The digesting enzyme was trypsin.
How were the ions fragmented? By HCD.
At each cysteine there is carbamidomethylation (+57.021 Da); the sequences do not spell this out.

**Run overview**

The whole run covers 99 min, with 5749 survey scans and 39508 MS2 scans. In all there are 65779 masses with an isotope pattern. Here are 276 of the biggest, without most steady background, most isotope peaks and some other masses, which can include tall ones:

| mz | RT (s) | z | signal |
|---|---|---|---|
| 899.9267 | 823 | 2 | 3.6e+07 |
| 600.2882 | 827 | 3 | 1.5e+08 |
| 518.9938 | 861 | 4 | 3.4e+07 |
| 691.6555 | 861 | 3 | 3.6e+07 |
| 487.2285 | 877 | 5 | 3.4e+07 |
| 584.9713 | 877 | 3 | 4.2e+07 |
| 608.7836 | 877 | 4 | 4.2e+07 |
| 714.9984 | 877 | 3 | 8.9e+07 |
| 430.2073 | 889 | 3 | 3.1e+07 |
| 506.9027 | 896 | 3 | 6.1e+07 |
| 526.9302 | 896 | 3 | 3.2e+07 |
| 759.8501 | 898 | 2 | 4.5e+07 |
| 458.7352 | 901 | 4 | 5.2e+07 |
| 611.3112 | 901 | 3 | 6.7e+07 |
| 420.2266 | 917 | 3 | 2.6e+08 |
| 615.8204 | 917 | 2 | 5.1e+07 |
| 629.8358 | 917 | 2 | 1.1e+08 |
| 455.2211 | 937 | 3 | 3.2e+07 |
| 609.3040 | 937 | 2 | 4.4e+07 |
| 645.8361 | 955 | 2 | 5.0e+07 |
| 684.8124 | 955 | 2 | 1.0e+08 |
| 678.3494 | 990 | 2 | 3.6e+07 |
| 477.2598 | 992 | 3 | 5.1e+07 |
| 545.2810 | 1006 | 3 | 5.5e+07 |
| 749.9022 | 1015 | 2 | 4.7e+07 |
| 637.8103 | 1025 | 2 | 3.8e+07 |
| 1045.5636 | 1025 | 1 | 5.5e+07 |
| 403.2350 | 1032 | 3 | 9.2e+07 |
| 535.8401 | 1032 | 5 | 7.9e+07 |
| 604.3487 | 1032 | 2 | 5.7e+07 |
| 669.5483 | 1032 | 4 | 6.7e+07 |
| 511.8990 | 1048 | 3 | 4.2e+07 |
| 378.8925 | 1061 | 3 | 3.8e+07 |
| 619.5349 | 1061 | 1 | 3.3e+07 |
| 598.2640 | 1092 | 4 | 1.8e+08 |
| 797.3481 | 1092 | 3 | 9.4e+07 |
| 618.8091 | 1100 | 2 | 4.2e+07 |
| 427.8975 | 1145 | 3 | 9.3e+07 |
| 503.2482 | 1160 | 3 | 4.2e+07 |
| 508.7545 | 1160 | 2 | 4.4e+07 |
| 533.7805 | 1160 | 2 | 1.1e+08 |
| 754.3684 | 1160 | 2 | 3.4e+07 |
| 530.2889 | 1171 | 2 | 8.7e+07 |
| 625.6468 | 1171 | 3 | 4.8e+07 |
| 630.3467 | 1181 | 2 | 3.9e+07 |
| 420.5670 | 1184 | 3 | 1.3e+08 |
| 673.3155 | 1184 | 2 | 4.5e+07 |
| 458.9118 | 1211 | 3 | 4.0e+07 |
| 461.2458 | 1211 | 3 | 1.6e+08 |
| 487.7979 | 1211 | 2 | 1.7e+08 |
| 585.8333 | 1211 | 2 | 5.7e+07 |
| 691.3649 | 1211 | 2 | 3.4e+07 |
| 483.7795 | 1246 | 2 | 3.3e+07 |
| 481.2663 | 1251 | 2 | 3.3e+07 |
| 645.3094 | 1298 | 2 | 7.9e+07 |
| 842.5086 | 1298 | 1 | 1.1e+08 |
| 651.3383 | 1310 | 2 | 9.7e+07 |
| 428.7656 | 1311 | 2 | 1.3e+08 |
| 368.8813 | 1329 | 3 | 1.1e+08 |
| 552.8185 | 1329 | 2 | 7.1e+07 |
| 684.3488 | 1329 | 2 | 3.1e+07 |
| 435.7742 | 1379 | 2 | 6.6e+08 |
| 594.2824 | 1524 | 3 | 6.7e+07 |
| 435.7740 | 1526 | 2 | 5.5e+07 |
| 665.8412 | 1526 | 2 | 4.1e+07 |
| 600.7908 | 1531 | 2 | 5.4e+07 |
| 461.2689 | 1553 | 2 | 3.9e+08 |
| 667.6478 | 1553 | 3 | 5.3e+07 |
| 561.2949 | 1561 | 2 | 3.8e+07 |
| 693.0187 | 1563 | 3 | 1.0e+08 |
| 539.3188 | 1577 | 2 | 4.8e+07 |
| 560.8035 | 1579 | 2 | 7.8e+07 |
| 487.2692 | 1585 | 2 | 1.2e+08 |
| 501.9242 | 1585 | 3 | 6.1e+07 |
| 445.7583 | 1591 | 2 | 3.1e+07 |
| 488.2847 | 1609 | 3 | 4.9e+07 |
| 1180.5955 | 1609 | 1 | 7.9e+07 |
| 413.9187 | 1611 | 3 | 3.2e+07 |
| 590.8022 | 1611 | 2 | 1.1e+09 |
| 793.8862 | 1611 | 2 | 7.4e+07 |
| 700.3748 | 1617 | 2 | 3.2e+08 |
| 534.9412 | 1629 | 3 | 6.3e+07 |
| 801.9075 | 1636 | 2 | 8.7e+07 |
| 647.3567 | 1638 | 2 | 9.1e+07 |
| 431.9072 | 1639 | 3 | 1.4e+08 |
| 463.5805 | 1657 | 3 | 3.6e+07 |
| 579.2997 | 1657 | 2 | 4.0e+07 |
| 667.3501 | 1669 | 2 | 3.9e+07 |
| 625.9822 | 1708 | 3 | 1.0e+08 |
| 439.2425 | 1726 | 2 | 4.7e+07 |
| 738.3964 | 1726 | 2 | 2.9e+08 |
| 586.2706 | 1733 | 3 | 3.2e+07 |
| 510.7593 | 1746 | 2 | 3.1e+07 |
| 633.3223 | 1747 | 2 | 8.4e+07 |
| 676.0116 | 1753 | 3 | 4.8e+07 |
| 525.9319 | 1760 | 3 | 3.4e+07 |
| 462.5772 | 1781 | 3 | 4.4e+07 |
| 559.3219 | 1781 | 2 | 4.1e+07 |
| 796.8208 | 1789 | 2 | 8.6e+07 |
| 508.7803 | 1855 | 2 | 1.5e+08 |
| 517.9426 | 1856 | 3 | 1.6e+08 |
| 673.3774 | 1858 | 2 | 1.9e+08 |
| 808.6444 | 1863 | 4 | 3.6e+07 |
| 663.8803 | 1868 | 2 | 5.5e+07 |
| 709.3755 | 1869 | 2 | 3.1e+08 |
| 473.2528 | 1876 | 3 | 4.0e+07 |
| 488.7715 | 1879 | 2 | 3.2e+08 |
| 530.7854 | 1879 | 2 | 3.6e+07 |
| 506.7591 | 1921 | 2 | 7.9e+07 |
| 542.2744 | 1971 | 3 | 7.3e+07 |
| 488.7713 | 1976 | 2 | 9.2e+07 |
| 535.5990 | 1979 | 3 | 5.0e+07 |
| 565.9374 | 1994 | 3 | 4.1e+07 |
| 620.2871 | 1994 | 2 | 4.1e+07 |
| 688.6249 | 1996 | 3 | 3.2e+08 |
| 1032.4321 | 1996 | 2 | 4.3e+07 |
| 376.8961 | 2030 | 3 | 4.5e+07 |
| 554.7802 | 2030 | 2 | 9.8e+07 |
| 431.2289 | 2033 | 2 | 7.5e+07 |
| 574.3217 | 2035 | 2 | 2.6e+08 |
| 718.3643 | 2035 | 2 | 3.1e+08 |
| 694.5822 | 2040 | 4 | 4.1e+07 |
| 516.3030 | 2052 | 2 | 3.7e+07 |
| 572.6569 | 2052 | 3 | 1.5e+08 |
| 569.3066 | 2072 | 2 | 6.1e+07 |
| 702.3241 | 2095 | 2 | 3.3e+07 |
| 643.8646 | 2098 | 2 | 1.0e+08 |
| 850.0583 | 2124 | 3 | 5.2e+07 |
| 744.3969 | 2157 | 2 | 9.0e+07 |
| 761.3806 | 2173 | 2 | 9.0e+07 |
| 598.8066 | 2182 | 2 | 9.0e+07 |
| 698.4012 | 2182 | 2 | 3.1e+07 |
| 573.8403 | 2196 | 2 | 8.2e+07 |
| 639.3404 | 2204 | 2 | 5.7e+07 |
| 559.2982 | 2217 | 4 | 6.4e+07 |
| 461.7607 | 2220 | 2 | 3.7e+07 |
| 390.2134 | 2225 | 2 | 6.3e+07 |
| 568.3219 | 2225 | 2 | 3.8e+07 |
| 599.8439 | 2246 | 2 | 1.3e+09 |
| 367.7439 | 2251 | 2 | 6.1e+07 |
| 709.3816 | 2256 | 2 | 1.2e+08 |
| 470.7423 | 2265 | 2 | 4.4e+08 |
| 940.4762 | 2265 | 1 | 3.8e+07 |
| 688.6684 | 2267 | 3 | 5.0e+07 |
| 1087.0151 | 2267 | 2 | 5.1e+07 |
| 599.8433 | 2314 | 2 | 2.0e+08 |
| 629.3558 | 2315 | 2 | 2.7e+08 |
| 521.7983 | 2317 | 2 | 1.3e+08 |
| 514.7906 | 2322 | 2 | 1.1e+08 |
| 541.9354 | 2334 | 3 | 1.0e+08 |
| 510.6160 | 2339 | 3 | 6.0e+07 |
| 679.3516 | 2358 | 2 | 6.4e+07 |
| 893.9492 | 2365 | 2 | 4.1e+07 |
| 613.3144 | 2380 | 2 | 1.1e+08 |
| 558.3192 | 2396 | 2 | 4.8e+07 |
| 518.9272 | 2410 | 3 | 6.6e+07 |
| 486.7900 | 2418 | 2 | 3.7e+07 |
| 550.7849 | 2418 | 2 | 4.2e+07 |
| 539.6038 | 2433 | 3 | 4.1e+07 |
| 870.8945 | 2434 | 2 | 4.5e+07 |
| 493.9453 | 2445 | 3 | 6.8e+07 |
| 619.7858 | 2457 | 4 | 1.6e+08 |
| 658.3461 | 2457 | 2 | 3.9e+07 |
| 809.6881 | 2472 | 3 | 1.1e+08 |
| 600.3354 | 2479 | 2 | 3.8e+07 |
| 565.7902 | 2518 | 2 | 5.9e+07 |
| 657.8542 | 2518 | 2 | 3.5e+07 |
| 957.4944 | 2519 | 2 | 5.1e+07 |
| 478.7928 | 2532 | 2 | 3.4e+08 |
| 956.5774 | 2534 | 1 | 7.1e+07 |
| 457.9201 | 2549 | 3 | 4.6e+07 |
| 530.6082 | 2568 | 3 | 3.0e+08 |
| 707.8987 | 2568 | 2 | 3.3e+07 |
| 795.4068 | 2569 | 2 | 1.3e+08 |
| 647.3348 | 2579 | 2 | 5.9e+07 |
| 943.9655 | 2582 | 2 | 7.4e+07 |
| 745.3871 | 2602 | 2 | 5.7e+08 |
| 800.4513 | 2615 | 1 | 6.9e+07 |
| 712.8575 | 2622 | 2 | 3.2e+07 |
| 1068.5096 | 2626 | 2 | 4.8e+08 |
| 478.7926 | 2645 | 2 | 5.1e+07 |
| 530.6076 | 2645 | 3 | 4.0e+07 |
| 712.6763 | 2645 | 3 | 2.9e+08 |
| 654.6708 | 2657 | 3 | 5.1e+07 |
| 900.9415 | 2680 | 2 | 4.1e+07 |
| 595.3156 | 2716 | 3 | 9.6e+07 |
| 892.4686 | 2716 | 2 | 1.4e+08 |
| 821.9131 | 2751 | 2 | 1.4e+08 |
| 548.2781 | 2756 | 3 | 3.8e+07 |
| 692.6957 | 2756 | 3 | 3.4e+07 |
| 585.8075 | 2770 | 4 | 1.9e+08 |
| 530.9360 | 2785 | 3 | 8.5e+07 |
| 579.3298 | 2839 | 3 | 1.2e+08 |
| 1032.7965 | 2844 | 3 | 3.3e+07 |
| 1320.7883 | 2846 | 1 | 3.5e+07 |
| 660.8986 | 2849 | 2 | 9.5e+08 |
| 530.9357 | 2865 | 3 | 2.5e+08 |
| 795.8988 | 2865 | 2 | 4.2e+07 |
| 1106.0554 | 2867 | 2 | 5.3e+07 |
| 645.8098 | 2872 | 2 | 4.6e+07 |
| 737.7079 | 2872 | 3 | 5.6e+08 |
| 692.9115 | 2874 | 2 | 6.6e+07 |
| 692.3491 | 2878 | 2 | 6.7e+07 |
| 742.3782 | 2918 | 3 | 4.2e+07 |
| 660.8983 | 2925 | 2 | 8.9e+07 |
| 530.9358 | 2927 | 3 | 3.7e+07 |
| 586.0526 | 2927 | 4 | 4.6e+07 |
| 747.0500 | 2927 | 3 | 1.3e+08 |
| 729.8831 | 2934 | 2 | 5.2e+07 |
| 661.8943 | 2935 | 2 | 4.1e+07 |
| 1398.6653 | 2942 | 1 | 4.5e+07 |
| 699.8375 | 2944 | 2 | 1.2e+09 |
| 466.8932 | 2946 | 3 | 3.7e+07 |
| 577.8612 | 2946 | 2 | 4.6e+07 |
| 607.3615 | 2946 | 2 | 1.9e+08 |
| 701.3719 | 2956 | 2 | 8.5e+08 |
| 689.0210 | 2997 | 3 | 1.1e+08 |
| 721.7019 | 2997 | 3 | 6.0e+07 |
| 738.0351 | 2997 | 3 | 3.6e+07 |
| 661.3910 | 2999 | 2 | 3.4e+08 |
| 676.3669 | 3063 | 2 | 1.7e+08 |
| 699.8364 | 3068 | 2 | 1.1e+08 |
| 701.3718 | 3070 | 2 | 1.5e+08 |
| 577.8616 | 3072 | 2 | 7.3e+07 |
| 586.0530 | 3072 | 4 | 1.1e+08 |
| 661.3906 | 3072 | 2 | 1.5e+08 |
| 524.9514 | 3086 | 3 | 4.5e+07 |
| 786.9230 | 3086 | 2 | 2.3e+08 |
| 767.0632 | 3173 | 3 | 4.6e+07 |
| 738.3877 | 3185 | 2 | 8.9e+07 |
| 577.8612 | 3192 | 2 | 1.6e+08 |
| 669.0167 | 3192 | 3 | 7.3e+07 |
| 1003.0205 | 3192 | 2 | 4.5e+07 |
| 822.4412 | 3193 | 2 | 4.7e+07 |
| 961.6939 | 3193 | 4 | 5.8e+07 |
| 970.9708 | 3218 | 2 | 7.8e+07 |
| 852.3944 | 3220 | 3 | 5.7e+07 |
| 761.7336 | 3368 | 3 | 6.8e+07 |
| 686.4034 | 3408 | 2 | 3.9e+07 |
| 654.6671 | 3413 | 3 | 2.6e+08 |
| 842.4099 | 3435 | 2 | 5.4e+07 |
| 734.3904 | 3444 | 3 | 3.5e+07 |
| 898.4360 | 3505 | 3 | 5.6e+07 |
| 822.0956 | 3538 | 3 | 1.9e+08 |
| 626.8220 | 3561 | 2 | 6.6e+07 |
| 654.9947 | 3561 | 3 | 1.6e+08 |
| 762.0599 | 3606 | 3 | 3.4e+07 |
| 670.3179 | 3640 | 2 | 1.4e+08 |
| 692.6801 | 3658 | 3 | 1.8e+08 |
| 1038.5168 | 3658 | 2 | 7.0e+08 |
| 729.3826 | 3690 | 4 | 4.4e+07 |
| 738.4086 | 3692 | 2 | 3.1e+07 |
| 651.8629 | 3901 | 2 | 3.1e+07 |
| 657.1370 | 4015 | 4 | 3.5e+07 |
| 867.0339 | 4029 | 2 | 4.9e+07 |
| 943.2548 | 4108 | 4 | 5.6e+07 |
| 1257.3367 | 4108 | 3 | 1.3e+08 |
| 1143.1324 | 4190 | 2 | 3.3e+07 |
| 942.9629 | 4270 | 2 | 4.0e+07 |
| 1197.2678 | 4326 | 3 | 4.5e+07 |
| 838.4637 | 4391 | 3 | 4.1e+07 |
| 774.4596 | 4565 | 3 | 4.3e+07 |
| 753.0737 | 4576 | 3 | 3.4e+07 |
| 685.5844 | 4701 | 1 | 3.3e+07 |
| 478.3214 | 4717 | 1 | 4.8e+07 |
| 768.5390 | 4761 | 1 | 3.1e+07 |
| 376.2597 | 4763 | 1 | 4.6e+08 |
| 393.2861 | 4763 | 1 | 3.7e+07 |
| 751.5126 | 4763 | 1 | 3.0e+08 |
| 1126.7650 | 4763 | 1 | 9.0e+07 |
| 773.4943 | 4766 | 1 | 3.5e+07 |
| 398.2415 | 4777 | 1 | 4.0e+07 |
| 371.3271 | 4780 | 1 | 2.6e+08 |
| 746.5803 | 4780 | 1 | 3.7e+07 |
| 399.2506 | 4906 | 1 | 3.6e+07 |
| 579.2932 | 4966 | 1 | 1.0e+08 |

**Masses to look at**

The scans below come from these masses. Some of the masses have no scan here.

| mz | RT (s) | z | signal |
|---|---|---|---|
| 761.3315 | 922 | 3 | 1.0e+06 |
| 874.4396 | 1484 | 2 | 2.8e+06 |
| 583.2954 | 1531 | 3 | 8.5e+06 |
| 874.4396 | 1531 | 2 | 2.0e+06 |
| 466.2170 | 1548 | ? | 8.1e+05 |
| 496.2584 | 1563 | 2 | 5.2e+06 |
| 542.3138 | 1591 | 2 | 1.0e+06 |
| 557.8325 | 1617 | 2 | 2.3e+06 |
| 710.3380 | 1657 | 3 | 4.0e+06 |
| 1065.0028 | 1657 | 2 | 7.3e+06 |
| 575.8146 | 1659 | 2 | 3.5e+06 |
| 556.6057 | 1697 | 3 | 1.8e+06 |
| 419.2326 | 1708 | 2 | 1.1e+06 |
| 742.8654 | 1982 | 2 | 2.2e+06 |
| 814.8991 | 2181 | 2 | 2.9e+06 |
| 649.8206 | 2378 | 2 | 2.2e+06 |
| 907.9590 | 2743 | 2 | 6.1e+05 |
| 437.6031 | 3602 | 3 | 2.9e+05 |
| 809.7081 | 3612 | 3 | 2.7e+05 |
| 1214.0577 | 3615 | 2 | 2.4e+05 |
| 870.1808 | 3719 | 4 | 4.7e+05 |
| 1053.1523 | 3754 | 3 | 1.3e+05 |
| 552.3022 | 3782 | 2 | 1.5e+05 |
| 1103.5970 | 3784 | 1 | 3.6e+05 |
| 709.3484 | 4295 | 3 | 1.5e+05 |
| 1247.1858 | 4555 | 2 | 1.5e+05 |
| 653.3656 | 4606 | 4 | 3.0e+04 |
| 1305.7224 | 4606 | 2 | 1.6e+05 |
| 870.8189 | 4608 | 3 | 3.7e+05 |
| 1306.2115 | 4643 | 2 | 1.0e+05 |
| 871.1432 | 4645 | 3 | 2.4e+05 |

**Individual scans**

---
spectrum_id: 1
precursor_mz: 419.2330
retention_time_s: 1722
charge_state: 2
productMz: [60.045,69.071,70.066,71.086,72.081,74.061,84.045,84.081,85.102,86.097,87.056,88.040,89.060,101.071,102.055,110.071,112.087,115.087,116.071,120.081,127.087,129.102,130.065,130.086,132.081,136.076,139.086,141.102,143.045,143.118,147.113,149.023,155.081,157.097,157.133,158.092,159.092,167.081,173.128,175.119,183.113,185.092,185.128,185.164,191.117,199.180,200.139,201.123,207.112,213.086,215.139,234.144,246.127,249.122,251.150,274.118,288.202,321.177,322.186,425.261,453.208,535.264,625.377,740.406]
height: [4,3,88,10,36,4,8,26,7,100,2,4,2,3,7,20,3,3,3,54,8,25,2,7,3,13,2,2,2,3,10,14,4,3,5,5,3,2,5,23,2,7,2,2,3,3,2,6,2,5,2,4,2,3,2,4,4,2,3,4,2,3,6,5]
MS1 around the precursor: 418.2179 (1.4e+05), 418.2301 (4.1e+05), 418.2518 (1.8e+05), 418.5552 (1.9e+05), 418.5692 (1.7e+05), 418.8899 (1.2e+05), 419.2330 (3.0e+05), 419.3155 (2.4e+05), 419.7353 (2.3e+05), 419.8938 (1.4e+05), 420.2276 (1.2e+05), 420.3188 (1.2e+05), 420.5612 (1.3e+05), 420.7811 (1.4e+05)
Leading candidate: PDSLHLR - 0.50
Fragment ions:
86.097,immonium L/I
70.066,immonium P
175.119,y1+
110.071,immonium H
185.092,a2+
201.123,internal SL
625.377,y5+
213.086,b2+
173.128,internal SL-CO
158.092,y1-NH3+
740.406,y6+
288.202,y2+
60.045,immonium S
88.040,immonium D
425.261,y3+
112.087,immonium R-NH3
251.150,internal LH
183.113,internal SL-H2O
453.208,internal DSLH

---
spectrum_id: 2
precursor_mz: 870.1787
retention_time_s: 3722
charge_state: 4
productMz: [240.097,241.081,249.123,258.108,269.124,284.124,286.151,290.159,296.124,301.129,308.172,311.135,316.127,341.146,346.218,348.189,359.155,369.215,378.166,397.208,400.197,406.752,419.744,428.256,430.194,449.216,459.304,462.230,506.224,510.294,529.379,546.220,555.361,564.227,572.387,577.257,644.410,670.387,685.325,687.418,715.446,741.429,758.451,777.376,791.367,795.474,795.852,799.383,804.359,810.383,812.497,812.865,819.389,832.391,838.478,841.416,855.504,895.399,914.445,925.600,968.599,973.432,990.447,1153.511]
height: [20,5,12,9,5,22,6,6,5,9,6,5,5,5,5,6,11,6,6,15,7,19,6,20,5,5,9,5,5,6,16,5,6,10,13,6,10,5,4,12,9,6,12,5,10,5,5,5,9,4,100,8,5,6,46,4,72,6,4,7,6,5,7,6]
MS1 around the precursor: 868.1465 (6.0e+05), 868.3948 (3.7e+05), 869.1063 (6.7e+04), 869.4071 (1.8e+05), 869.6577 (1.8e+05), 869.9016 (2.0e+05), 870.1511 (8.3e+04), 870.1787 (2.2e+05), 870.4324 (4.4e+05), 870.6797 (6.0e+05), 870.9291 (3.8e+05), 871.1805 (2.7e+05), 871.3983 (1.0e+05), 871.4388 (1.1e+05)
Leading candidate: no peptide assigned

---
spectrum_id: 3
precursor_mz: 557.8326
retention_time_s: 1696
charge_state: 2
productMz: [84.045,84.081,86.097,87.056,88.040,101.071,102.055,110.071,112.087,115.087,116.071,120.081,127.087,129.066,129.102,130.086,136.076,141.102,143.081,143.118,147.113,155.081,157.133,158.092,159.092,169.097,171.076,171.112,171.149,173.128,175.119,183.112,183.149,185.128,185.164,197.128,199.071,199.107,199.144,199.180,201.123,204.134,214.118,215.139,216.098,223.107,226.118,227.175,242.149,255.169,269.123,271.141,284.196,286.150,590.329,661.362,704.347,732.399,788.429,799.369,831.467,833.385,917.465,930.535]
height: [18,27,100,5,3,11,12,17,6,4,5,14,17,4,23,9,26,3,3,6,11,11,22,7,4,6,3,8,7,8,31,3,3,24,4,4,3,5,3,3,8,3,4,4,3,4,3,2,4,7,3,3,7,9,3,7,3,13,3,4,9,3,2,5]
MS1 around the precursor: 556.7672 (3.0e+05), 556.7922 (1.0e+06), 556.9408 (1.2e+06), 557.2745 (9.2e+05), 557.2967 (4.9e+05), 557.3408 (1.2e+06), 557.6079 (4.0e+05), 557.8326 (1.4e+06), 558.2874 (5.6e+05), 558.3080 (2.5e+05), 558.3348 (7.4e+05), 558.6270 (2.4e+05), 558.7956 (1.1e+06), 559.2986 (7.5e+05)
Leading candidate: AIVVAAQLSSR - 0.50; or ALVVAAQLSSR - 0.50
Fragment ions for the leading candidate:
86.097,immonium L/I
175.119,y1+
185.128,b2+
157.133,a2+
84.045,immonium Q-NH3
732.399,y7+
101.071,immonium Q
831.467,y8+
284.196,b3+
158.092,y1-NH3+
661.362,y6+
112.087,immonium R-NH3
930.535,y9+
242.149,internal VAA
590.329,y5+
271.141,internal AAQ

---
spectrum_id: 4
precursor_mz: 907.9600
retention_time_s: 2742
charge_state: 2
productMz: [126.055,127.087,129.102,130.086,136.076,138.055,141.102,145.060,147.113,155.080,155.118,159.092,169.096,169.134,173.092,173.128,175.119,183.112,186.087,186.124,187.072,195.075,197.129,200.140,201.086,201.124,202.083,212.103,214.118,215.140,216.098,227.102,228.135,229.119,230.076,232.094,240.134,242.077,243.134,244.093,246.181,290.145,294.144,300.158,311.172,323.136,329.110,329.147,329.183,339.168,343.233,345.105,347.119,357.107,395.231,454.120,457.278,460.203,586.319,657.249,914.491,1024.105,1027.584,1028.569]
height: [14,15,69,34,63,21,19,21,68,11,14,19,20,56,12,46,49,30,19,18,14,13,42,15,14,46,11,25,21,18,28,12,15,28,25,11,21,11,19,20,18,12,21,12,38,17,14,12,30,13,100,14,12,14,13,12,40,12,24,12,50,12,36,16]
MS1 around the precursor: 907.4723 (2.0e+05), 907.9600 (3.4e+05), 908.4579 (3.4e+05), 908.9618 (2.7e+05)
Leading candidate: LSGSDDNVISQIENPVK - 0.99
Fragment ions:
343.233,y3+
129.102,y1-H2O+
147.113,y1+
914.491,y8+
173.128,a2+
201.124,b2+
457.278,y4+
311.172,internal NPV
1027.584,y9+
130.086,y1-NH3+
183.112,b2-H2O+
329.183,internal ISQ
586.319,y5+
240.134,b3-H2O+
246.181,y2+
345.105,internal DDN
347.119,internal SGSD
460.203,b5+
329.147,internal DNV
232.094,internal SGS

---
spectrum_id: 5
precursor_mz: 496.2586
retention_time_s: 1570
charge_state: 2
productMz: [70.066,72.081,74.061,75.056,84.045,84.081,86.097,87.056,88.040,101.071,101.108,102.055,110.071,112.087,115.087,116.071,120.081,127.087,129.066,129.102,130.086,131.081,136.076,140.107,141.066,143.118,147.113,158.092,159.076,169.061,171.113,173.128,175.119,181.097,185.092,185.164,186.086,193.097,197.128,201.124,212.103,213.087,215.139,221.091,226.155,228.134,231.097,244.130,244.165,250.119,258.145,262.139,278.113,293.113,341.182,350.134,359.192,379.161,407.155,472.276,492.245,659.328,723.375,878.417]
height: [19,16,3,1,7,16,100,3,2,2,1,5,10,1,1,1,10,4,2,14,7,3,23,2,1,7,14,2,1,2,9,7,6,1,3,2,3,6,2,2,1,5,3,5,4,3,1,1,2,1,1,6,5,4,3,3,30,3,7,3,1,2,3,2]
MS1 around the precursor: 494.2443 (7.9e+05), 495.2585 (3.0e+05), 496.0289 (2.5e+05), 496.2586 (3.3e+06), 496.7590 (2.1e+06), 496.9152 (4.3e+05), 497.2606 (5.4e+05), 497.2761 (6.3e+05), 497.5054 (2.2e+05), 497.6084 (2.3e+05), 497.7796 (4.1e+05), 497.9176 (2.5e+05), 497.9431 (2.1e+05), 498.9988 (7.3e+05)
Leading candidate: LGGYEIPDK - 0.99
Fragment ions:
86.097,immonium L/I
359.192,y3+
136.076,immonium Y
70.066,immonium P
84.081,immonium K-NH3
147.113,y1+
129.102,y1-H2O+
171.113,b2+
143.118,a2+
130.086,y1-NH3+
84.045,immonium E-H2O
407.155,internal GGYE
193.097,internal GY-CO
262.139,y2+
213.087,internal PD
102.055,immonium E
278.113,internal GGY
221.091,internal GY
293.113,internal YE
472.276,y4+
228.134,b3+
350.134,internal GYE
341.182,y3-H2O+
185.092,internal PD-CO
88.040,immonium D
878.417,y8+
101.108,immonium K
244.130,y2-H2O+

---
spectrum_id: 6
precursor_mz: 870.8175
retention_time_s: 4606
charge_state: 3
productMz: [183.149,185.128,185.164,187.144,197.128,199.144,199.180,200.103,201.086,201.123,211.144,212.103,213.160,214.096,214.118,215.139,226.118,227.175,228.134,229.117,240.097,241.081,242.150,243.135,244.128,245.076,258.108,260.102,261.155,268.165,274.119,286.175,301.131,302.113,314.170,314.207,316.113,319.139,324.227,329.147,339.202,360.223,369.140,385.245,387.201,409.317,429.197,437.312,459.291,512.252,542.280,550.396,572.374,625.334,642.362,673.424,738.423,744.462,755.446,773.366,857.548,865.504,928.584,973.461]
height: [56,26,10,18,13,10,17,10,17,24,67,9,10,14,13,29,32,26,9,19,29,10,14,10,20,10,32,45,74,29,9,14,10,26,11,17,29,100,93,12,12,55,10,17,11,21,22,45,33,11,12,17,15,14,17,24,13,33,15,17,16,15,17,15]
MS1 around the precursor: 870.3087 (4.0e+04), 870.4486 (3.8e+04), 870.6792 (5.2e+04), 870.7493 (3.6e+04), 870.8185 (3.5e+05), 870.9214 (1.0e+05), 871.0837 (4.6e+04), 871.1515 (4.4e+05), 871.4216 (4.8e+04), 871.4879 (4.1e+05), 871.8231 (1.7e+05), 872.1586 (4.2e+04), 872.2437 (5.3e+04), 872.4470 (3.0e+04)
Leading candidate: NGFPILIIAEDIEQEALATLVVNK - 0.90
Fragment ions:
319.139,b3+
324.227,internal PIL
261.155,y2+
360.223,y3+
437.312,internal PILI
459.291,y4+
744.462,y7+
316.113,internal AED
268.165,internal LAT-H2O
302.113,b3-NH3+
673.424,y6+
429.197,internal IAED
244.128,y2-NH3+
642.362,b6+
314.207,internal TLV
550.396,internal PILII
928.584,y9+
385.245,internal ATLV
857.548,y8+
755.446,b7+
572.374,y5+
286.175,internal LAT
625.334,b6-NH3+
738.423,b7-NH3+
329.147,internal QEA
314.170,internal IAE
512.252,b5-NH3+
301.131,b3-H2O+

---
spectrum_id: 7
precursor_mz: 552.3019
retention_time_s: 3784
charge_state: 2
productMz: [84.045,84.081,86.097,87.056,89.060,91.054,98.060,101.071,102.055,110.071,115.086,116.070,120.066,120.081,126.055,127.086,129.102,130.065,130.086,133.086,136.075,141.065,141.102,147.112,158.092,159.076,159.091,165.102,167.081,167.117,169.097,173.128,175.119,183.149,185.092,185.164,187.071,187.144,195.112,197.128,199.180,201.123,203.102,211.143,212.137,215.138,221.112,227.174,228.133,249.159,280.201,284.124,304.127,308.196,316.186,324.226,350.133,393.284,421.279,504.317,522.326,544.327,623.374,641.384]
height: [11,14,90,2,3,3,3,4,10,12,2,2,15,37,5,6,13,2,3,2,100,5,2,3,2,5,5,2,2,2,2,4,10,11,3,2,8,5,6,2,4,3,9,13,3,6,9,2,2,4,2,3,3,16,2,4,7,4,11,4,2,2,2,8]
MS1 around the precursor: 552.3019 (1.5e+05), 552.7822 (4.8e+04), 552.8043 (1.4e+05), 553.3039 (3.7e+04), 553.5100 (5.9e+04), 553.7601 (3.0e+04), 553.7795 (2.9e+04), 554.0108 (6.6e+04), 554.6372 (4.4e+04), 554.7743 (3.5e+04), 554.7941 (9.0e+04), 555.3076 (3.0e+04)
Leading candidate: ADYLPPILTT - 0.99
Fragment ions:
136.075,immonium Y
86.097,immonium L/I
308.196,internal LPP
120.066,y1+
211.143,internal LP
421.279,internal LPPI
183.149,internal LP-CO
102.055,y1-H2O+
221.112,y2+
203.102,y2-H2O+
187.071,b2+
641.384,y6+
350.133,b3+
215.138,internal LT
195.112,internal PP
187.144,internal LT-CO
159.076,a2+
324.226,internal PIL
199.180,internal IL-CO
623.374,y6-H2O+
522.326,internal PPILT
167.117,internal PP-CO
316.186,y3-H2O+
197.128,internal LT-H2O
544.327,y5+
227.174,internal IL

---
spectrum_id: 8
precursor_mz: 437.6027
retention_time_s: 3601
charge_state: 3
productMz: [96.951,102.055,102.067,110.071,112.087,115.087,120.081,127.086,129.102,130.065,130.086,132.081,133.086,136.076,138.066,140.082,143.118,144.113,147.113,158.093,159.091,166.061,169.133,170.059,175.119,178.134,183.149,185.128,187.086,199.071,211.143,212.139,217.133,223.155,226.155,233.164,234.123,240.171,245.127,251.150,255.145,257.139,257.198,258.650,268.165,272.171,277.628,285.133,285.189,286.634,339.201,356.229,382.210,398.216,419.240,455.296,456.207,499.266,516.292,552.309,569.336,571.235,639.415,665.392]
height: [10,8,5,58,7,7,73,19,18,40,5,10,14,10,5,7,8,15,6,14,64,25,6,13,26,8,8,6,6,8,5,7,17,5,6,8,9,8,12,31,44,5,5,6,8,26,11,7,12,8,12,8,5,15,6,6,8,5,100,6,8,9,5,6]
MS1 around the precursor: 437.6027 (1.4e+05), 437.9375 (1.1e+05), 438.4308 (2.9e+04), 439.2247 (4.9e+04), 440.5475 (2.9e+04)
Leading candidate: K[Carbamyl]LAVNLIPFPR - 0.55; or [Carbamyl]-KLAVNLIPFPR - 0.20
Fragment ions for the leading candidate:
516.292,y4+
120.081,immonium F
255.145,y2-NH3+
175.119,y1+
272.171,y2+
217.133,internal PF-CO
144.113,a1+
158.093,y1-NH3+
339.201,b3-NH3+
285.189,b2+
245.127,internal PF
268.165,b2-NH3+
356.229,b3+
183.149,internal IP-CO
569.336,b5+
112.087,immonium R-NH3
455.296,b4+
552.309,b5-NH3+
185.128,internal LA
419.240,y3+
258.650,y4++
665.392,b6-NH3+
211.143,internal IP
499.266,y4-NH3+
257.198,a2+

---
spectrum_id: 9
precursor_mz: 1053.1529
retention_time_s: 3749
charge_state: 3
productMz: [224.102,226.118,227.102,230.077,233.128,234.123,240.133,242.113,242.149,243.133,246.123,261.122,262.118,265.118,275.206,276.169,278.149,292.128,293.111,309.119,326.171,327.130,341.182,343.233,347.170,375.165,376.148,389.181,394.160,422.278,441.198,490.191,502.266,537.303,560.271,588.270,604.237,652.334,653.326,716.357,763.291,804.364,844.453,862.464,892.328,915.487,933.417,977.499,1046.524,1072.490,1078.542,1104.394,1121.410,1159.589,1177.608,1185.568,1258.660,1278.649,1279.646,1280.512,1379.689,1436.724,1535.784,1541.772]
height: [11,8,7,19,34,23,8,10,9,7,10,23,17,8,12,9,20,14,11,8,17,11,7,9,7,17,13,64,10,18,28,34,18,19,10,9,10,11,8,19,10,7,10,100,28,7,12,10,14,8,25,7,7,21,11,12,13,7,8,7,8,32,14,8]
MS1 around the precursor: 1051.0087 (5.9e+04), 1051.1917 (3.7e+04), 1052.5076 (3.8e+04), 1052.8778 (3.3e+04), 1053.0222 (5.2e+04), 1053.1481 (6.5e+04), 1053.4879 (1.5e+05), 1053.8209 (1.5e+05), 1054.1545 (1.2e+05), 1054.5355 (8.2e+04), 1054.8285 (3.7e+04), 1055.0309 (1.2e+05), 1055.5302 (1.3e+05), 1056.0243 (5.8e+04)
Leading candidate: NDPNYDSGEEPYQLVGTTVTDPLDDFKK - 0.99
Fragment ions:
862.464,y7+
389.181,internal PYQ
490.191,internal DPNY
1436.724,y13+
441.198,internal DPLD
1078.542,y9+
1159.589,y10-H2O+
230.077,b2+
716.357,internal PLDDFK
537.303,y4+
422.278,y3+
502.266,internal PYQL
375.165,internal PNY
326.171,internal DPL
1535.784,y14+
275.206,y2+
652.334,y5+
327.130,b3+
1177.608,y10+
977.499,y8+
604.237,b5+
844.453,y7-H2O+
588.270,internal PLDDF
1279.646,y11+ 13C
1379.689,y12+
309.119,b3-H2O+
1278.649,y11+
1104.394,b10-NH3+
1121.410,b10+

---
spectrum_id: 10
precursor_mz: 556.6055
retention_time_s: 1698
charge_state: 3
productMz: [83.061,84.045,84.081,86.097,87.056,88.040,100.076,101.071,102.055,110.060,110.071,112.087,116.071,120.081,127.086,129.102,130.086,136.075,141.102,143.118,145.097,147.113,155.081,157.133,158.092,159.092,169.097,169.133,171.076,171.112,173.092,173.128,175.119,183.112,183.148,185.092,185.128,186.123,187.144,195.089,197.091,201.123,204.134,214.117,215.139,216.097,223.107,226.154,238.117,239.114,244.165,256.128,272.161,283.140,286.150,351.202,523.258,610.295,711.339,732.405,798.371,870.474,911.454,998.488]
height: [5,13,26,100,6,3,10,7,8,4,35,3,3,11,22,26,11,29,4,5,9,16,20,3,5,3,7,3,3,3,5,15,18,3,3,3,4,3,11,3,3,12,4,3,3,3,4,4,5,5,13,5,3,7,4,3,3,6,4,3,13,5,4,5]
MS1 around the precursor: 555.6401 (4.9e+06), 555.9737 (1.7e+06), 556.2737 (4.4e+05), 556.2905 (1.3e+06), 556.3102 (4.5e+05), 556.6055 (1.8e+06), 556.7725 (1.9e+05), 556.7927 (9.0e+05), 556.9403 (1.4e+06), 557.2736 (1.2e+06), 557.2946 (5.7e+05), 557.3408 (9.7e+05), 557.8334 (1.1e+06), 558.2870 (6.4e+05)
Leading candidate: VNTSYNAEGHTFSLK - 0.60
Fragment ions:
86.097,immonium L/I
110.071,immonium H
136.075,immonium Y
84.081,immonium K-NH3
129.102,y1-H2O+
147.113,y1+
84.045,immonium E-H2O
130.086,y1-NH3+
120.081,immonium F
102.055,immonium E
87.056,immonium N
186.123,a2+
214.117,b2+
197.091,b2-NH3+
732.405,y6+

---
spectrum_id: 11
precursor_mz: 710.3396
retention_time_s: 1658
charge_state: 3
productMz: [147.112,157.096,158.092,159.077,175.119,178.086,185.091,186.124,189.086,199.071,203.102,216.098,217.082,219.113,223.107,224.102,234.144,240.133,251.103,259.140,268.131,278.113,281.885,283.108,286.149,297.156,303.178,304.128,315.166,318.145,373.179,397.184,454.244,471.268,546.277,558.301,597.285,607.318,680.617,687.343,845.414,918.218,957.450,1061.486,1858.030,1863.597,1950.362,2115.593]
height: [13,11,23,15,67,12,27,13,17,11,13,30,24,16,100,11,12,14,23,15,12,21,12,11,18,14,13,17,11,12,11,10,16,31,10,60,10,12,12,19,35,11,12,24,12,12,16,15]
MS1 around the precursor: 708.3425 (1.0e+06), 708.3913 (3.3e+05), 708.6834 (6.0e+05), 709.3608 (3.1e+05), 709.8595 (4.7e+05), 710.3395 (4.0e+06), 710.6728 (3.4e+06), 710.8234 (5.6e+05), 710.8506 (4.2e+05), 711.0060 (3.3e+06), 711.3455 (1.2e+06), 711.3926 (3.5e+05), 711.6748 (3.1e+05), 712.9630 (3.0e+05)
Leading candidate: SYTTTTTNVVSEGTESPAQR - 0.90
Fragment ions:
223.107,a2+
175.119,y1+
558.301,y5+
845.414,y8+
471.268,y4+
216.098,internal TN
185.091,internal SP
217.082,internal SE
1061.486,y10+
158.092,y1-NH3+
251.103,b2+
687.343,y6+
286.149,y2-NH3+
189.086,internal SE-CO
454.244,y4-NH3+
159.077,internal GT
297.156,internal PAQ
303.178,y2+
203.102,internal TT
157.096,internal SP-CO
199.071,internal SE-H2O
315.166,internal TNV

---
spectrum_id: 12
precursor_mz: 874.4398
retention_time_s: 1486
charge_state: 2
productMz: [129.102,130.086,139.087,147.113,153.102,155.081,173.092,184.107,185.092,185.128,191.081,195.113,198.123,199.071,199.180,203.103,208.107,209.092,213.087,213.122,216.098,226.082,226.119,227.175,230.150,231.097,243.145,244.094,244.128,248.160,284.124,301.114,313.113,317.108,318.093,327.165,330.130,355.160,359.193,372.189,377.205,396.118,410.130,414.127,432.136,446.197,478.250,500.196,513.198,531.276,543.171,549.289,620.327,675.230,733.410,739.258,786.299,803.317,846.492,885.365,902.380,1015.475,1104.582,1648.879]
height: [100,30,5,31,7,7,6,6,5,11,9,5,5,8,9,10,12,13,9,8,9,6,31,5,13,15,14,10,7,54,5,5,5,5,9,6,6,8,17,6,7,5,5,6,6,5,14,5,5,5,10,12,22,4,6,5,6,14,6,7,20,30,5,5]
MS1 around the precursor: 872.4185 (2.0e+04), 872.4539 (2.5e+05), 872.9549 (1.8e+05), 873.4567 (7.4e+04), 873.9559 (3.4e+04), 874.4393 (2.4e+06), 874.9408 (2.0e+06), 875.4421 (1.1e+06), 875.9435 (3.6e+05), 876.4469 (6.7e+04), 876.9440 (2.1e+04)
Leading candidate: KNEGGSDDVIIAATETK - 0.99
Fragment ions:
129.102,y1-H2O+
248.160,y2+
147.113,y1+
226.119,b2-NH3+
1015.475,b10+
130.086,y1-NH3+
620.327,y6+
902.380,b9+
359.193,y3-H2O+
231.097,internal TE
803.317,b8+
478.250,y4+
243.145,b2+
230.150,y2-H2O+
549.289,y5+
185.128,internal IA
203.103,internal TE-CO
244.094,internal NE
213.087,internal TE-H2O
318.093,internal SDD
199.180,internal II-CO
216.098,internal NE-CO
355.160,b3-NH3+
885.365,b9-NH3+
155.081,internal AT-H2O
377.205,y3+
244.128,internal AAT
173.092,internal AT
846.492,y8+
372.189,b3+
226.082,internal NE-H2O
786.299,b8-NH3+
330.130,internal DDV
733.410,y7+
317.108,internal GGSD
531.276,y5-H2O+
301.114,internal NEG
227.175,internal II

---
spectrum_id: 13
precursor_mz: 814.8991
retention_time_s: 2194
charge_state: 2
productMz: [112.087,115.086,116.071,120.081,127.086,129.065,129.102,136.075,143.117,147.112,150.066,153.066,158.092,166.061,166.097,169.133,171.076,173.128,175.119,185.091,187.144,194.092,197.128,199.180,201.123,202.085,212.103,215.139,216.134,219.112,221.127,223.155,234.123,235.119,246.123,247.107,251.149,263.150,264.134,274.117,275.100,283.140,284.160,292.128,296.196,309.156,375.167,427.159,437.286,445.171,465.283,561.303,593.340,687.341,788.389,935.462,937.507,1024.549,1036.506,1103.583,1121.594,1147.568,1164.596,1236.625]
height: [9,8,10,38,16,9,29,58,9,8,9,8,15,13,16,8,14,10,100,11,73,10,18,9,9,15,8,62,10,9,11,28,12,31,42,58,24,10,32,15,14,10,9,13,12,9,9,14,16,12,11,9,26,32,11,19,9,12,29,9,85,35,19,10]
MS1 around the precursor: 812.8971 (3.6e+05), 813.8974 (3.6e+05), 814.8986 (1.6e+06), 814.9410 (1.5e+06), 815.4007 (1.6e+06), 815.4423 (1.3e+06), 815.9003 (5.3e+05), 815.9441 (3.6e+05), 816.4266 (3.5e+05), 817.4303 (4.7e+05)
Leading candidate: QYTSLTFTPTQADR - 0.99
Fragment ions:
175.119,y1+
136.075,immonium Y
120.081,immonium F
687.341,y6+
264.134,a2+
1036.506,y9+
935.462,y8+
158.092,y1-NH3+
274.117,b2-H2O+
275.100,b2-NH3+
292.128,b2+
788.389,y7+
1236.625,y11+
375.167,b3-H2O+
112.087,immonium R-NH3

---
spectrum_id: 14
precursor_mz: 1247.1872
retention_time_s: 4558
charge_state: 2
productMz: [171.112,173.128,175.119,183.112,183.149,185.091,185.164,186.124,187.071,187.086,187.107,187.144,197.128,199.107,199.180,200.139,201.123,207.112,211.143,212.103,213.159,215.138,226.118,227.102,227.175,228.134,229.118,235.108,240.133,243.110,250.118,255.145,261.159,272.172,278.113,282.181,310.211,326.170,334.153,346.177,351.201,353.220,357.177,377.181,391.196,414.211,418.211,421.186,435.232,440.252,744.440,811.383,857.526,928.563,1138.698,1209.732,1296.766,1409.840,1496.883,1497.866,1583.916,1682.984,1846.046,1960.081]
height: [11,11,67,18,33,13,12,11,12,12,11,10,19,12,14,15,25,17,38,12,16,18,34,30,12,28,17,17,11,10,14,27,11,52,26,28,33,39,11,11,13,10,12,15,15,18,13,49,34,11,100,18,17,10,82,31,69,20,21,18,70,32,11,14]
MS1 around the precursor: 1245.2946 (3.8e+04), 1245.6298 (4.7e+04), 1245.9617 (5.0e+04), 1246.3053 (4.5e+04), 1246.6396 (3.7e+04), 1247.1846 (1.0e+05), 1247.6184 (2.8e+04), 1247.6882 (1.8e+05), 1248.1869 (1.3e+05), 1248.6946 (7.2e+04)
Leading candidate: SFWINYVSSLSAPLAIPLVYPR - 0.50; or SFWINYVSSISAPLAIPLVYPR - 0.50
Fragment ions for the leading candidate:
744.440,y6+
1138.698,y10+
1583.916,y15+
1296.766,y12+
175.119,y1+
272.172,y2+
421.186,b3+
211.143,internal PL
435.232,y3+
310.211,internal PLV
183.149,internal PL-CO
1682.984,y16+
1209.732,y11+
228.134,internal IN
282.181,internal APL
255.145,y2-NH3+
278.113,internal NY
201.123,internal SL
1496.883,y14+
1409.840,y13+
811.383,b6+
183.112,internal SL-H2O
414.211,internal WIN
235.108,b2+
207.112,a2+
857.526,y7+
213.159,internal LV
200.139,internal IN-CO
391.196,internal INY
377.181,internal NYV
250.118,internal NY-CO
418.211,y3-NH3+
185.164,internal LV-CO
187.107,internal VS
173.128,internal SL-CO
334.153,internal FW
1846.046,y17+
353.220,internal APLA
928.563,y8+

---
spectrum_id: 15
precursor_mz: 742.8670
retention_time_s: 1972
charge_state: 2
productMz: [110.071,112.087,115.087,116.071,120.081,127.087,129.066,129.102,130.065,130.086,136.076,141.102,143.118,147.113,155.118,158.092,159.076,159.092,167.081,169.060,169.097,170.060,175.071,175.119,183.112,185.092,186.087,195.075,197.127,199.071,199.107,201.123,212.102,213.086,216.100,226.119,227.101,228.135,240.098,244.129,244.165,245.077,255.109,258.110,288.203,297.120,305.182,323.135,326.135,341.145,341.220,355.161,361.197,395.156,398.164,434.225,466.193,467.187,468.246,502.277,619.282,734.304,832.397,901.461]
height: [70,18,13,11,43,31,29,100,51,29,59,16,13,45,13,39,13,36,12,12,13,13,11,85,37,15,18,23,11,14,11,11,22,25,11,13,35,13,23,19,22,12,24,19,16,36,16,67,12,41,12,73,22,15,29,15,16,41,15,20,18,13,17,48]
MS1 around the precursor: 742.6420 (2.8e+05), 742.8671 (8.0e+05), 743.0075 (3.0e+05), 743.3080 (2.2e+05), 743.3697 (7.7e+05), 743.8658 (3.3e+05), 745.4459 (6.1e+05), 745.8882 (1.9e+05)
Leading candidate: [Gln->pyro-Glu]-QTQGSVPEQLESAK - 0.99
Fragment ions:
129.102,y1-H2O+
355.161,internal PEQ
323.135,b3-H2O+
901.461,y8+
147.113,y1+
467.187,b5-H2O+
341.145,b3+
398.164,b4+
130.086,y1-NH3+
213.086,b2+
195.075,b2-H2O+
244.129,internal GSV
305.182,y3+
434.225,y4+
185.092,a2+
468.246,internal PEQL
226.119,internal GSV-H2O
201.123,y2-NH3+

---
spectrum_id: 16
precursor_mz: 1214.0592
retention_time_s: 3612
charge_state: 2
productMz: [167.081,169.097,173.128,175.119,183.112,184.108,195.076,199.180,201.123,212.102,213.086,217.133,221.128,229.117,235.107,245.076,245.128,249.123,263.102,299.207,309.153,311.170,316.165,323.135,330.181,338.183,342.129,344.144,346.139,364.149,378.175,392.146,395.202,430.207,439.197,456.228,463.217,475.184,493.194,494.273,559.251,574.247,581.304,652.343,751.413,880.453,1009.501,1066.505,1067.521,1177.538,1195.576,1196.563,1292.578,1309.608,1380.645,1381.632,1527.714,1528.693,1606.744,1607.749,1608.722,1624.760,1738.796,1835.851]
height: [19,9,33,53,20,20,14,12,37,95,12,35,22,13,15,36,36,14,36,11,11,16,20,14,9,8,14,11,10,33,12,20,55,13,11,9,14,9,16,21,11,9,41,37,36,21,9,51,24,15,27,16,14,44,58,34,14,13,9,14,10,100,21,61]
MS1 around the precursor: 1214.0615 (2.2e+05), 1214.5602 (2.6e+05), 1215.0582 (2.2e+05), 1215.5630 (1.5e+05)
Leading candidate: VTFDEPNPFANEGEEVASVGYR - 0.99
Fragment ions:
1624.760,y15+
212.102,internal PN
1835.851,y17+
1380.645,y13+
395.202,y3+
175.119,y1+
1066.505,y10+
1309.608,y12+
581.304,y5+
652.343,y6+
201.123,b2+
245.076,internal DE
263.102,internal FD
245.128,internal PF
751.413,y7+
217.133,internal PF-CO
364.149,internal TFD
173.128,a2+
1195.576,y11+
221.128,internal TF-CO
880.453,y8+
494.273,y4+
1738.796,y16+
316.165,internal PFA
184.108,internal PN-CO
392.146,internal FDE
183.112,b2-H2O+
493.194,internal TFDE
235.107,internal FD-CO
1177.538,y11-H2O+
249.123,internal TF
463.217,b4+
342.129,internal DEP
1527.714,y14+
1607.749,y15-NH3+
1292.578,y12-NH3+
430.207,internal NPFA
229.117,internal EV
378.175,y3-NH3+
309.153,internal PNP
559.251,internal PFANE
346.139,internal TFD-H2O
330.181,b3-H2O+
574.247,b5-H2O+
1606.744,y15-H2O+
1009.501,y9+
338.183,y2+

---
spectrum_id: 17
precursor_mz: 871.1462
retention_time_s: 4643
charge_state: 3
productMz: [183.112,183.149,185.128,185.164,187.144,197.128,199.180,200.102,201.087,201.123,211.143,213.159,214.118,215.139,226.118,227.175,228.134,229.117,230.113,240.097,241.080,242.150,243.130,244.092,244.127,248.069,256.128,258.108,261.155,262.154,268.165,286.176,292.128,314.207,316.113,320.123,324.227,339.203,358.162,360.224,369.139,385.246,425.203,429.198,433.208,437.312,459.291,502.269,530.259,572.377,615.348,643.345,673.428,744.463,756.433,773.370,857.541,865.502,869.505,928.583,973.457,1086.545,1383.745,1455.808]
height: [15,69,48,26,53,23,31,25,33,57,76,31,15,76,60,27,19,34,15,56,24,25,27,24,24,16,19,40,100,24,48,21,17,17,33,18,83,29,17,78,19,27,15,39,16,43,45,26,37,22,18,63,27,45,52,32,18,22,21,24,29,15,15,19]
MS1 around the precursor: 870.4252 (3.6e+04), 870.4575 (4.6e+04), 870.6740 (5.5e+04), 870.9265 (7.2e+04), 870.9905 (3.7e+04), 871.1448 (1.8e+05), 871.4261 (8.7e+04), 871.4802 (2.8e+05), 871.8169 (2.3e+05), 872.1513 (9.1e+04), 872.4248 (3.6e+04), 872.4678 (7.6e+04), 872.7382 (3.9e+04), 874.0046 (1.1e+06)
Relative to scan 6, the neutral mass is about 0.99 Da heavier. The peaks in common include that scan's y2+, y3+, y4+, y5+, y6+, y7+, y8+ and y9+. Shifted by that mass: scan 6's b3+ to 320.123, b6+ to 643.345, b7+ to 756.433.
Leading candidate: N[Deamidated]GFPILIIAEDIEQEALATLVVNK - 0.95
Fragment ions:
261.155,y2+
324.227,internal PIL
360.224,y3+
643.345,b6+
756.433,b7+
268.165,internal LAT-H2O
744.463,y7+
459.291,y4+
437.312,internal PILI
429.198,internal IAED
530.259,b5+
316.113,internal AED
673.428,y6+
385.246,internal ATLV
502.269,a5+
928.583,y9+
244.127,y2-NH3+
572.377,y5+
286.176,internal LAT
869.505,b8+
320.123,b3+
615.348,a6+
857.541,y8+
314.207,internal TLV
292.128,a3+
358.162,internal EDI

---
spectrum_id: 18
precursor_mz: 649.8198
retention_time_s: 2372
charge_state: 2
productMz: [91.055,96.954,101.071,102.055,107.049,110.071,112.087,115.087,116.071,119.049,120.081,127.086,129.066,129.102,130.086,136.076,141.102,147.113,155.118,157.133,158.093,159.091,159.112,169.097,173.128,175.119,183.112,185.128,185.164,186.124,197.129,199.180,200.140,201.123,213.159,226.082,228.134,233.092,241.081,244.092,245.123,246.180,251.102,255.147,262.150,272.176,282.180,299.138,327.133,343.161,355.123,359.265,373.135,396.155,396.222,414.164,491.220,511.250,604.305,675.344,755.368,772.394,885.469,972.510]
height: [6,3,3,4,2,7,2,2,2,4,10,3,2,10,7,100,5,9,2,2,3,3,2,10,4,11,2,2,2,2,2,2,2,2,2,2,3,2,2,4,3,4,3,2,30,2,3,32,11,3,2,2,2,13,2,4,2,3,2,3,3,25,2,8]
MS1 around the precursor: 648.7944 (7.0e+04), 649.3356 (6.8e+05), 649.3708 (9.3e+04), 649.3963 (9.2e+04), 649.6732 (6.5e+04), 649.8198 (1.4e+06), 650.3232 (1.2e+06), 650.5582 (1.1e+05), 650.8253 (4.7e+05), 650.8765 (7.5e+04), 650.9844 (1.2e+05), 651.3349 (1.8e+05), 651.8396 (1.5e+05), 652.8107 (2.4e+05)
Leading candidate: YYSLPALNDSR - 0.99
Fragment ions:
136.076,immonium Y
299.138,a2+
262.150,y2+
772.394,y7+
396.155,b3-H2O+
175.119,y1+
327.133,b2+
169.097,internal PA
972.510,y9+
141.102,internal PA-CO
414.164,b3+
173.128,internal SL-CO
675.344,y6+
251.102,internal YS
228.134,internal LN
158.093,y1-NH3+
343.161,internal LND
755.368,y7-NH3+
245.123,y2-NH3+
282.180,internal LPA
511.250,internal PALND
201.123,internal SL
183.112,internal SL-H2O
604.305,y5+
157.133,internal AL-CO
112.087,immonium R-NH3
200.140,internal LN-CO
233.092,internal YS-H2O
396.222,internal PALN
185.128,internal AL
885.469,y8+
491.220,y4+

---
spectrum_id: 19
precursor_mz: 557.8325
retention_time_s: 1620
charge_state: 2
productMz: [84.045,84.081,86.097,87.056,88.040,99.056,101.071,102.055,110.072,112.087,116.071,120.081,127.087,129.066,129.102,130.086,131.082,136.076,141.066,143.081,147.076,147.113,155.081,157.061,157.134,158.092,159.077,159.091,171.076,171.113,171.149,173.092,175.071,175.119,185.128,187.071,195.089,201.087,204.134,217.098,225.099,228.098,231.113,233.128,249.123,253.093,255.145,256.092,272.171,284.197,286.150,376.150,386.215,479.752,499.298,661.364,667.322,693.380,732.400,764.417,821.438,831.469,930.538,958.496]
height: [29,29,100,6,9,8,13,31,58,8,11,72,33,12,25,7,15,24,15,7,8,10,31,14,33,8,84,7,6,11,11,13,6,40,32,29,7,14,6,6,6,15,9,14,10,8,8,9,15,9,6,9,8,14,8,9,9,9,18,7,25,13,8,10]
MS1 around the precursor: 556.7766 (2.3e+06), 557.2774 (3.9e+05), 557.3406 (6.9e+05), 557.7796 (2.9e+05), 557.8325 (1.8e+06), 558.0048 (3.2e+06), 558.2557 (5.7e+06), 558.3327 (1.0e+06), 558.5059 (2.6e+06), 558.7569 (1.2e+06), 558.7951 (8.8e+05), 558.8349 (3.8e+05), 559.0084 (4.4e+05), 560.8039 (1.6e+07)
Leading candidate: AIVVAAQLSSR - 0.50; or ALVVAAQLSSR - 0.50
Fragment ions for the leading candidate:
86.097,immonium L/I
175.119,y1+
157.134,a2+
185.128,b2+
84.045,immonium Q-NH3
732.400,y7+
831.469,y8+
101.071,immonium Q
284.197,b3+
661.364,y6+
112.087,immonium R-NH3
158.092,y1-NH3+
930.538,y9+
Probable co-eluting peptide: DASSAEFSTPYDHGAGHINPR/4 at m/z 558.00, with b2+ 187.071, y2+ 272.171, y3+ 386.215, y4+ 499.298, y6+ 693.380, y7+ 764.417, y8+ 821.438, y9+ 958.496

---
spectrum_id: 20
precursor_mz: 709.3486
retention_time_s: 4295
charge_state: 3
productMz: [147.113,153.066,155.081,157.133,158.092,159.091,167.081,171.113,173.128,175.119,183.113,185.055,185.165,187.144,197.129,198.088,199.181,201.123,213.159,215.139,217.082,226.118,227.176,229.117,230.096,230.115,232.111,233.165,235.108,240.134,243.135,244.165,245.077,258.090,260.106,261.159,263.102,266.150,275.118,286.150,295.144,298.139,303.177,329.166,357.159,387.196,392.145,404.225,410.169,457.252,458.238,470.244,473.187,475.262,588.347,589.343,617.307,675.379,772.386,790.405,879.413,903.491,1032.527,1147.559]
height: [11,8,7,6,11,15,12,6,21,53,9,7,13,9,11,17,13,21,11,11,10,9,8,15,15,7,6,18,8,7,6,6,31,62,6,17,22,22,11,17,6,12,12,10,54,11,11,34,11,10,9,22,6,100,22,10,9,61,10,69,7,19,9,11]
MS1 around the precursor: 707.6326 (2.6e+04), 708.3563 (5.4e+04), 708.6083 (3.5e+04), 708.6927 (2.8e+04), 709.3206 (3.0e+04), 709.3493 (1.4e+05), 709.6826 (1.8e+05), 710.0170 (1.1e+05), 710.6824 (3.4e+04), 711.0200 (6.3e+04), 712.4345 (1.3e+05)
Leading candidate: GSAPCVLFFDELDSIATQR - 0.99
Fragment ions:
475.262,y4+
790.405,y7+
258.090,internal PC
675.379,y6+
357.159,internal PCV
175.119,y1+
404.225,y3+
245.077,internal DE
470.244,internal PCVL
588.347,y5+
263.102,internal FD
173.128,internal SI-CO
201.123,internal SI
903.491,y8+
233.165,internal LF-CO
286.150,y2-NH3+
198.088,b3-H2O+
261.159,internal LF
229.117,internal LD
230.096,internal PC-CO
185.165,internal VL-CO
303.177,y2+
392.145,internal FDE
215.139,internal EL-CO
387.196,y3-NH3+
158.092,y1-NH3+
1147.559,y10+
410.169,internal FFD
213.159,internal VL
217.082,internal DE-CO
457.252,y4-H2O+
617.307,internal PCVLF
183.113,internal SI-H2O
458.238,y4-NH3+
1032.527,y9+
235.108,internal FD-CO
230.115,internal TQ
243.135,internal EL
260.106,internal CV
295.144,internal FF
473.187,internal DELD
232.111,internal CV-CO

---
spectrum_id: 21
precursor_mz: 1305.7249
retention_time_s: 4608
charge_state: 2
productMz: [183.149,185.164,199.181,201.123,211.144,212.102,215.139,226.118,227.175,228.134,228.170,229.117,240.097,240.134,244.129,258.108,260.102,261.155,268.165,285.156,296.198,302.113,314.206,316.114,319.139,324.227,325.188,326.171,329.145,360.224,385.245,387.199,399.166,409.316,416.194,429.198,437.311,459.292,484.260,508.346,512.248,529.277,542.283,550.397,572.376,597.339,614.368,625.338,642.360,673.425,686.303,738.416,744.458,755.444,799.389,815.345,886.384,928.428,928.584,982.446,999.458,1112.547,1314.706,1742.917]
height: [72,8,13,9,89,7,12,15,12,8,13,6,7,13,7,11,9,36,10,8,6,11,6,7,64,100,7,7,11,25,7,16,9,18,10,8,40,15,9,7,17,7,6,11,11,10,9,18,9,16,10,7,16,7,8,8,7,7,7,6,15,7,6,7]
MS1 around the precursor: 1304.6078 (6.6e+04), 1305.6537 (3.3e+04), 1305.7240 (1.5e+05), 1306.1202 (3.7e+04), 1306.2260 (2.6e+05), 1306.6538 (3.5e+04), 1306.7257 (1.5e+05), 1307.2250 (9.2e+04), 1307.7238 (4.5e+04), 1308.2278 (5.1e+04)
Same neutral mass as scan 6, in a different charge state and at about the same time. Recurring here: scan 6's b7+, y2+, y3+, y4+, y5+, y6+, y7+ and y9+.
Leading candidate: NGFPILIIAEDIEQEALATLVVNK - 0.99
Fragment ions:
324.227,internal PIL
319.139,b3+
437.311,internal PILI
261.155,y2+
360.224,y3+
625.338,b6-NH3+
512.248,b5-NH3+
744.458,y7+
673.425,y6+
459.292,y4+
572.376,y5+
329.145,internal QEA
302.113,b3-NH3+
550.397,internal PILII
416.194,b4+
614.368,a6+
642.360,b6+
399.166,b4-NH3+
429.198,internal IAED
755.444,b7+
244.129,y2-NH3+
385.245,internal ATLV
738.416,b7-NH3+
316.114,internal AED
928.584,y9+
1742.917,y16+
529.277,b5+
314.206,internal TLV
296.198,internal TLV-H2O

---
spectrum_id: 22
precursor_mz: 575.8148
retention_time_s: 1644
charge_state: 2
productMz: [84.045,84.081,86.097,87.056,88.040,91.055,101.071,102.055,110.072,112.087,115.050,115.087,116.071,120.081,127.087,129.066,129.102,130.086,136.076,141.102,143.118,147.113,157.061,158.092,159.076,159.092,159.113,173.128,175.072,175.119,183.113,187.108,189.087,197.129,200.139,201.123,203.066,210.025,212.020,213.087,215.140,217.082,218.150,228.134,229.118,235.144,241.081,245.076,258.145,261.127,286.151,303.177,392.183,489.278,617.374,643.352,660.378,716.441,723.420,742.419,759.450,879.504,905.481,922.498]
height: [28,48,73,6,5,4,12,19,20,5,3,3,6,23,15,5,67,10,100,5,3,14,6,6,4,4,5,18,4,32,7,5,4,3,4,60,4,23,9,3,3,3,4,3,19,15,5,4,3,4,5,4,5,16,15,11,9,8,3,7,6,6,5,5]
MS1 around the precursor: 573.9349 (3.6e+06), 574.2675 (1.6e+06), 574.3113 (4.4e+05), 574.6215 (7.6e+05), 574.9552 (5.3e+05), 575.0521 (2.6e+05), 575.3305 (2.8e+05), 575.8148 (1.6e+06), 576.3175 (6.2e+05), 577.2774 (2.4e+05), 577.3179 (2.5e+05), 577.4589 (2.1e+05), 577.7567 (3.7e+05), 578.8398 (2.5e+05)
Leading candidate: KGEGGTIVYAR - 0.45
Fragment ions:
136.076,immonium Y
86.097,immonium L/I
84.081,immonium K-NH3
175.119,y1+
84.045,immonium E-H2O
102.055,immonium E
643.352,b7+
742.419,b8+
158.092,y1-NH3+
112.087,immonium R-NH3
905.481,b9+

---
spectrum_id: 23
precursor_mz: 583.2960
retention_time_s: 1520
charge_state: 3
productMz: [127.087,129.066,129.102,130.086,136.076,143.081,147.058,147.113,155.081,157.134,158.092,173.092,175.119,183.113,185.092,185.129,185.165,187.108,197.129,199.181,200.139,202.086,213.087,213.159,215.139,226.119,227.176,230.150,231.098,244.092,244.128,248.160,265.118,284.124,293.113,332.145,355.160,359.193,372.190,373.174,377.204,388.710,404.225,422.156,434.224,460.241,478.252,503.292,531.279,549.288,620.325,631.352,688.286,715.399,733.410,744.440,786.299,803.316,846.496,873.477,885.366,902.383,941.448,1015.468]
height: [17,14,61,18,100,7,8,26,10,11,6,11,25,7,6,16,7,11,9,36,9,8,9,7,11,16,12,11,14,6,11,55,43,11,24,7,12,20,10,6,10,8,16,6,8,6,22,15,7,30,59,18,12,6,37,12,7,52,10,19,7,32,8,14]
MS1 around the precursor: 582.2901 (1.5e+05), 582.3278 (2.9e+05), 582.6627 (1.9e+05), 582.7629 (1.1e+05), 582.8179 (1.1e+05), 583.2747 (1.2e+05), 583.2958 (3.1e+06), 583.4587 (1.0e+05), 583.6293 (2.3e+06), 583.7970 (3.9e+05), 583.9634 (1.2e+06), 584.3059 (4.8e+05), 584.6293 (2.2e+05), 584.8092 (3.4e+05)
Same neutral mass as scan 12, at another charge. Shared peaks include that scan's y1+, y2+, y3+, y4+, y5+, y6+, y7+ and y8+.
Leading candidate: KNEGGSDDVIIAATETK - 0.99
Fragment ions:
129.102,y1-H2O+
620.325,y6+
248.160,y2+
803.316,b8+
733.410,y7+
199.181,internal II-CO
902.383,b9+
549.288,y5+
147.113,y1+
478.252,y4+
359.193,y3-H2O+
130.086,y1-NH3+
185.129,internal IA
226.119,b2-NH3+
231.098,internal TE
1015.468,b10+
355.160,b3-NH3+
227.176,internal II
688.286,b7+
157.134,internal IA-CO
173.092,internal AT
230.150,y2-H2O+
244.128,internal AAT
372.190,b3+
377.204,y3+
155.081,internal AT-H2O
846.496,y8+
213.087,internal TE-H2O
185.165,internal VI-CO
332.145,internal TET
531.279,y5-H2O+
885.366,b9-NH3+
213.159,internal VI
143.081,internal AA
460.241,y4-H2O+
373.174,internal AATE
244.092,internal NE
715.399,y7-H2O+

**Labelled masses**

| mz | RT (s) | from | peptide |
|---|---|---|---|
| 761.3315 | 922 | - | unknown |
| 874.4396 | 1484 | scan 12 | KNEGGSDDVIIAATETK |
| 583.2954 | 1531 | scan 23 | KNEGGSDDVIIAATETK |
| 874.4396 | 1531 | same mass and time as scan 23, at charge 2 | KNEGGSDDVIIAATETK |
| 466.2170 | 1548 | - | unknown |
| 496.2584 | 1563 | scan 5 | LGGYEIPDK |
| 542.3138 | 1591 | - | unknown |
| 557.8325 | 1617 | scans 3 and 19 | AIVVAAQLSSR (I or L uncertain) |
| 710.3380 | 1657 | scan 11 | SYTTTTTNVVSEGTESPAQR |
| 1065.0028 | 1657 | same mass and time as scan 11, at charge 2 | SYTTTTTNVVSEGTESPAQR |
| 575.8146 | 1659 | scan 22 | KGEGGTIVYAR (only a guess) |
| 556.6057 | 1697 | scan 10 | VNTSYNAEGHTFSLK (uncertain) |
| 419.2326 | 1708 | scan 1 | PDSLHLR (uncertain) |
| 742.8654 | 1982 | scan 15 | [Gln->pyro-Glu]-QTQGSVPEQLESAK |
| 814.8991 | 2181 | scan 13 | QYTSLTFTPTQADR |
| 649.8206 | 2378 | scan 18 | YYSLPALNDSR |
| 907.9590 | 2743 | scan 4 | LSGSDDNVISQIENPVK |
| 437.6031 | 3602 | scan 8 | K[Carbamyl]LAVNLIPFPR (uncertain) |
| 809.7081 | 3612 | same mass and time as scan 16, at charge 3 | VTFDEPNPFANEGEEVASVGYR |
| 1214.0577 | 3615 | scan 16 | VTFDEPNPFANEGEEVASVGYR |
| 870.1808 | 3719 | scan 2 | unknown |
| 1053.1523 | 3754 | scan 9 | NDPNYDSGEEPYQLVGTTVTDPLDDFKK |
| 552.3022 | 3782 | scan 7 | ADYLPPILTT |
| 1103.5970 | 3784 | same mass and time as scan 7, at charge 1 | ADYLPPILTT |
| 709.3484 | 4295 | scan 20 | GSAPCVLFFDELDSIATQR |
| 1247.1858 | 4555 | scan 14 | SFWINYVSSLSAPLAIPLVYPR (I or L uncertain) |
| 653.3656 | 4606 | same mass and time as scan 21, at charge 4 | NGFPILIIAEDIEQEALATLVVNK |
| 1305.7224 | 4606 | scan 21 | NGFPILIIAEDIEQEALATLVVNK |
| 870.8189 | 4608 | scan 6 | NGFPILIIAEDIEQEALATLVVNK |
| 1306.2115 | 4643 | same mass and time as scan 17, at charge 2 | N[Deamidated]GFPILIIAEDIEQEALATLVVNK |
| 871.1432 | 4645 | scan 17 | N[Deamidated]GFPILIIAEDIEQEALATLVVNK |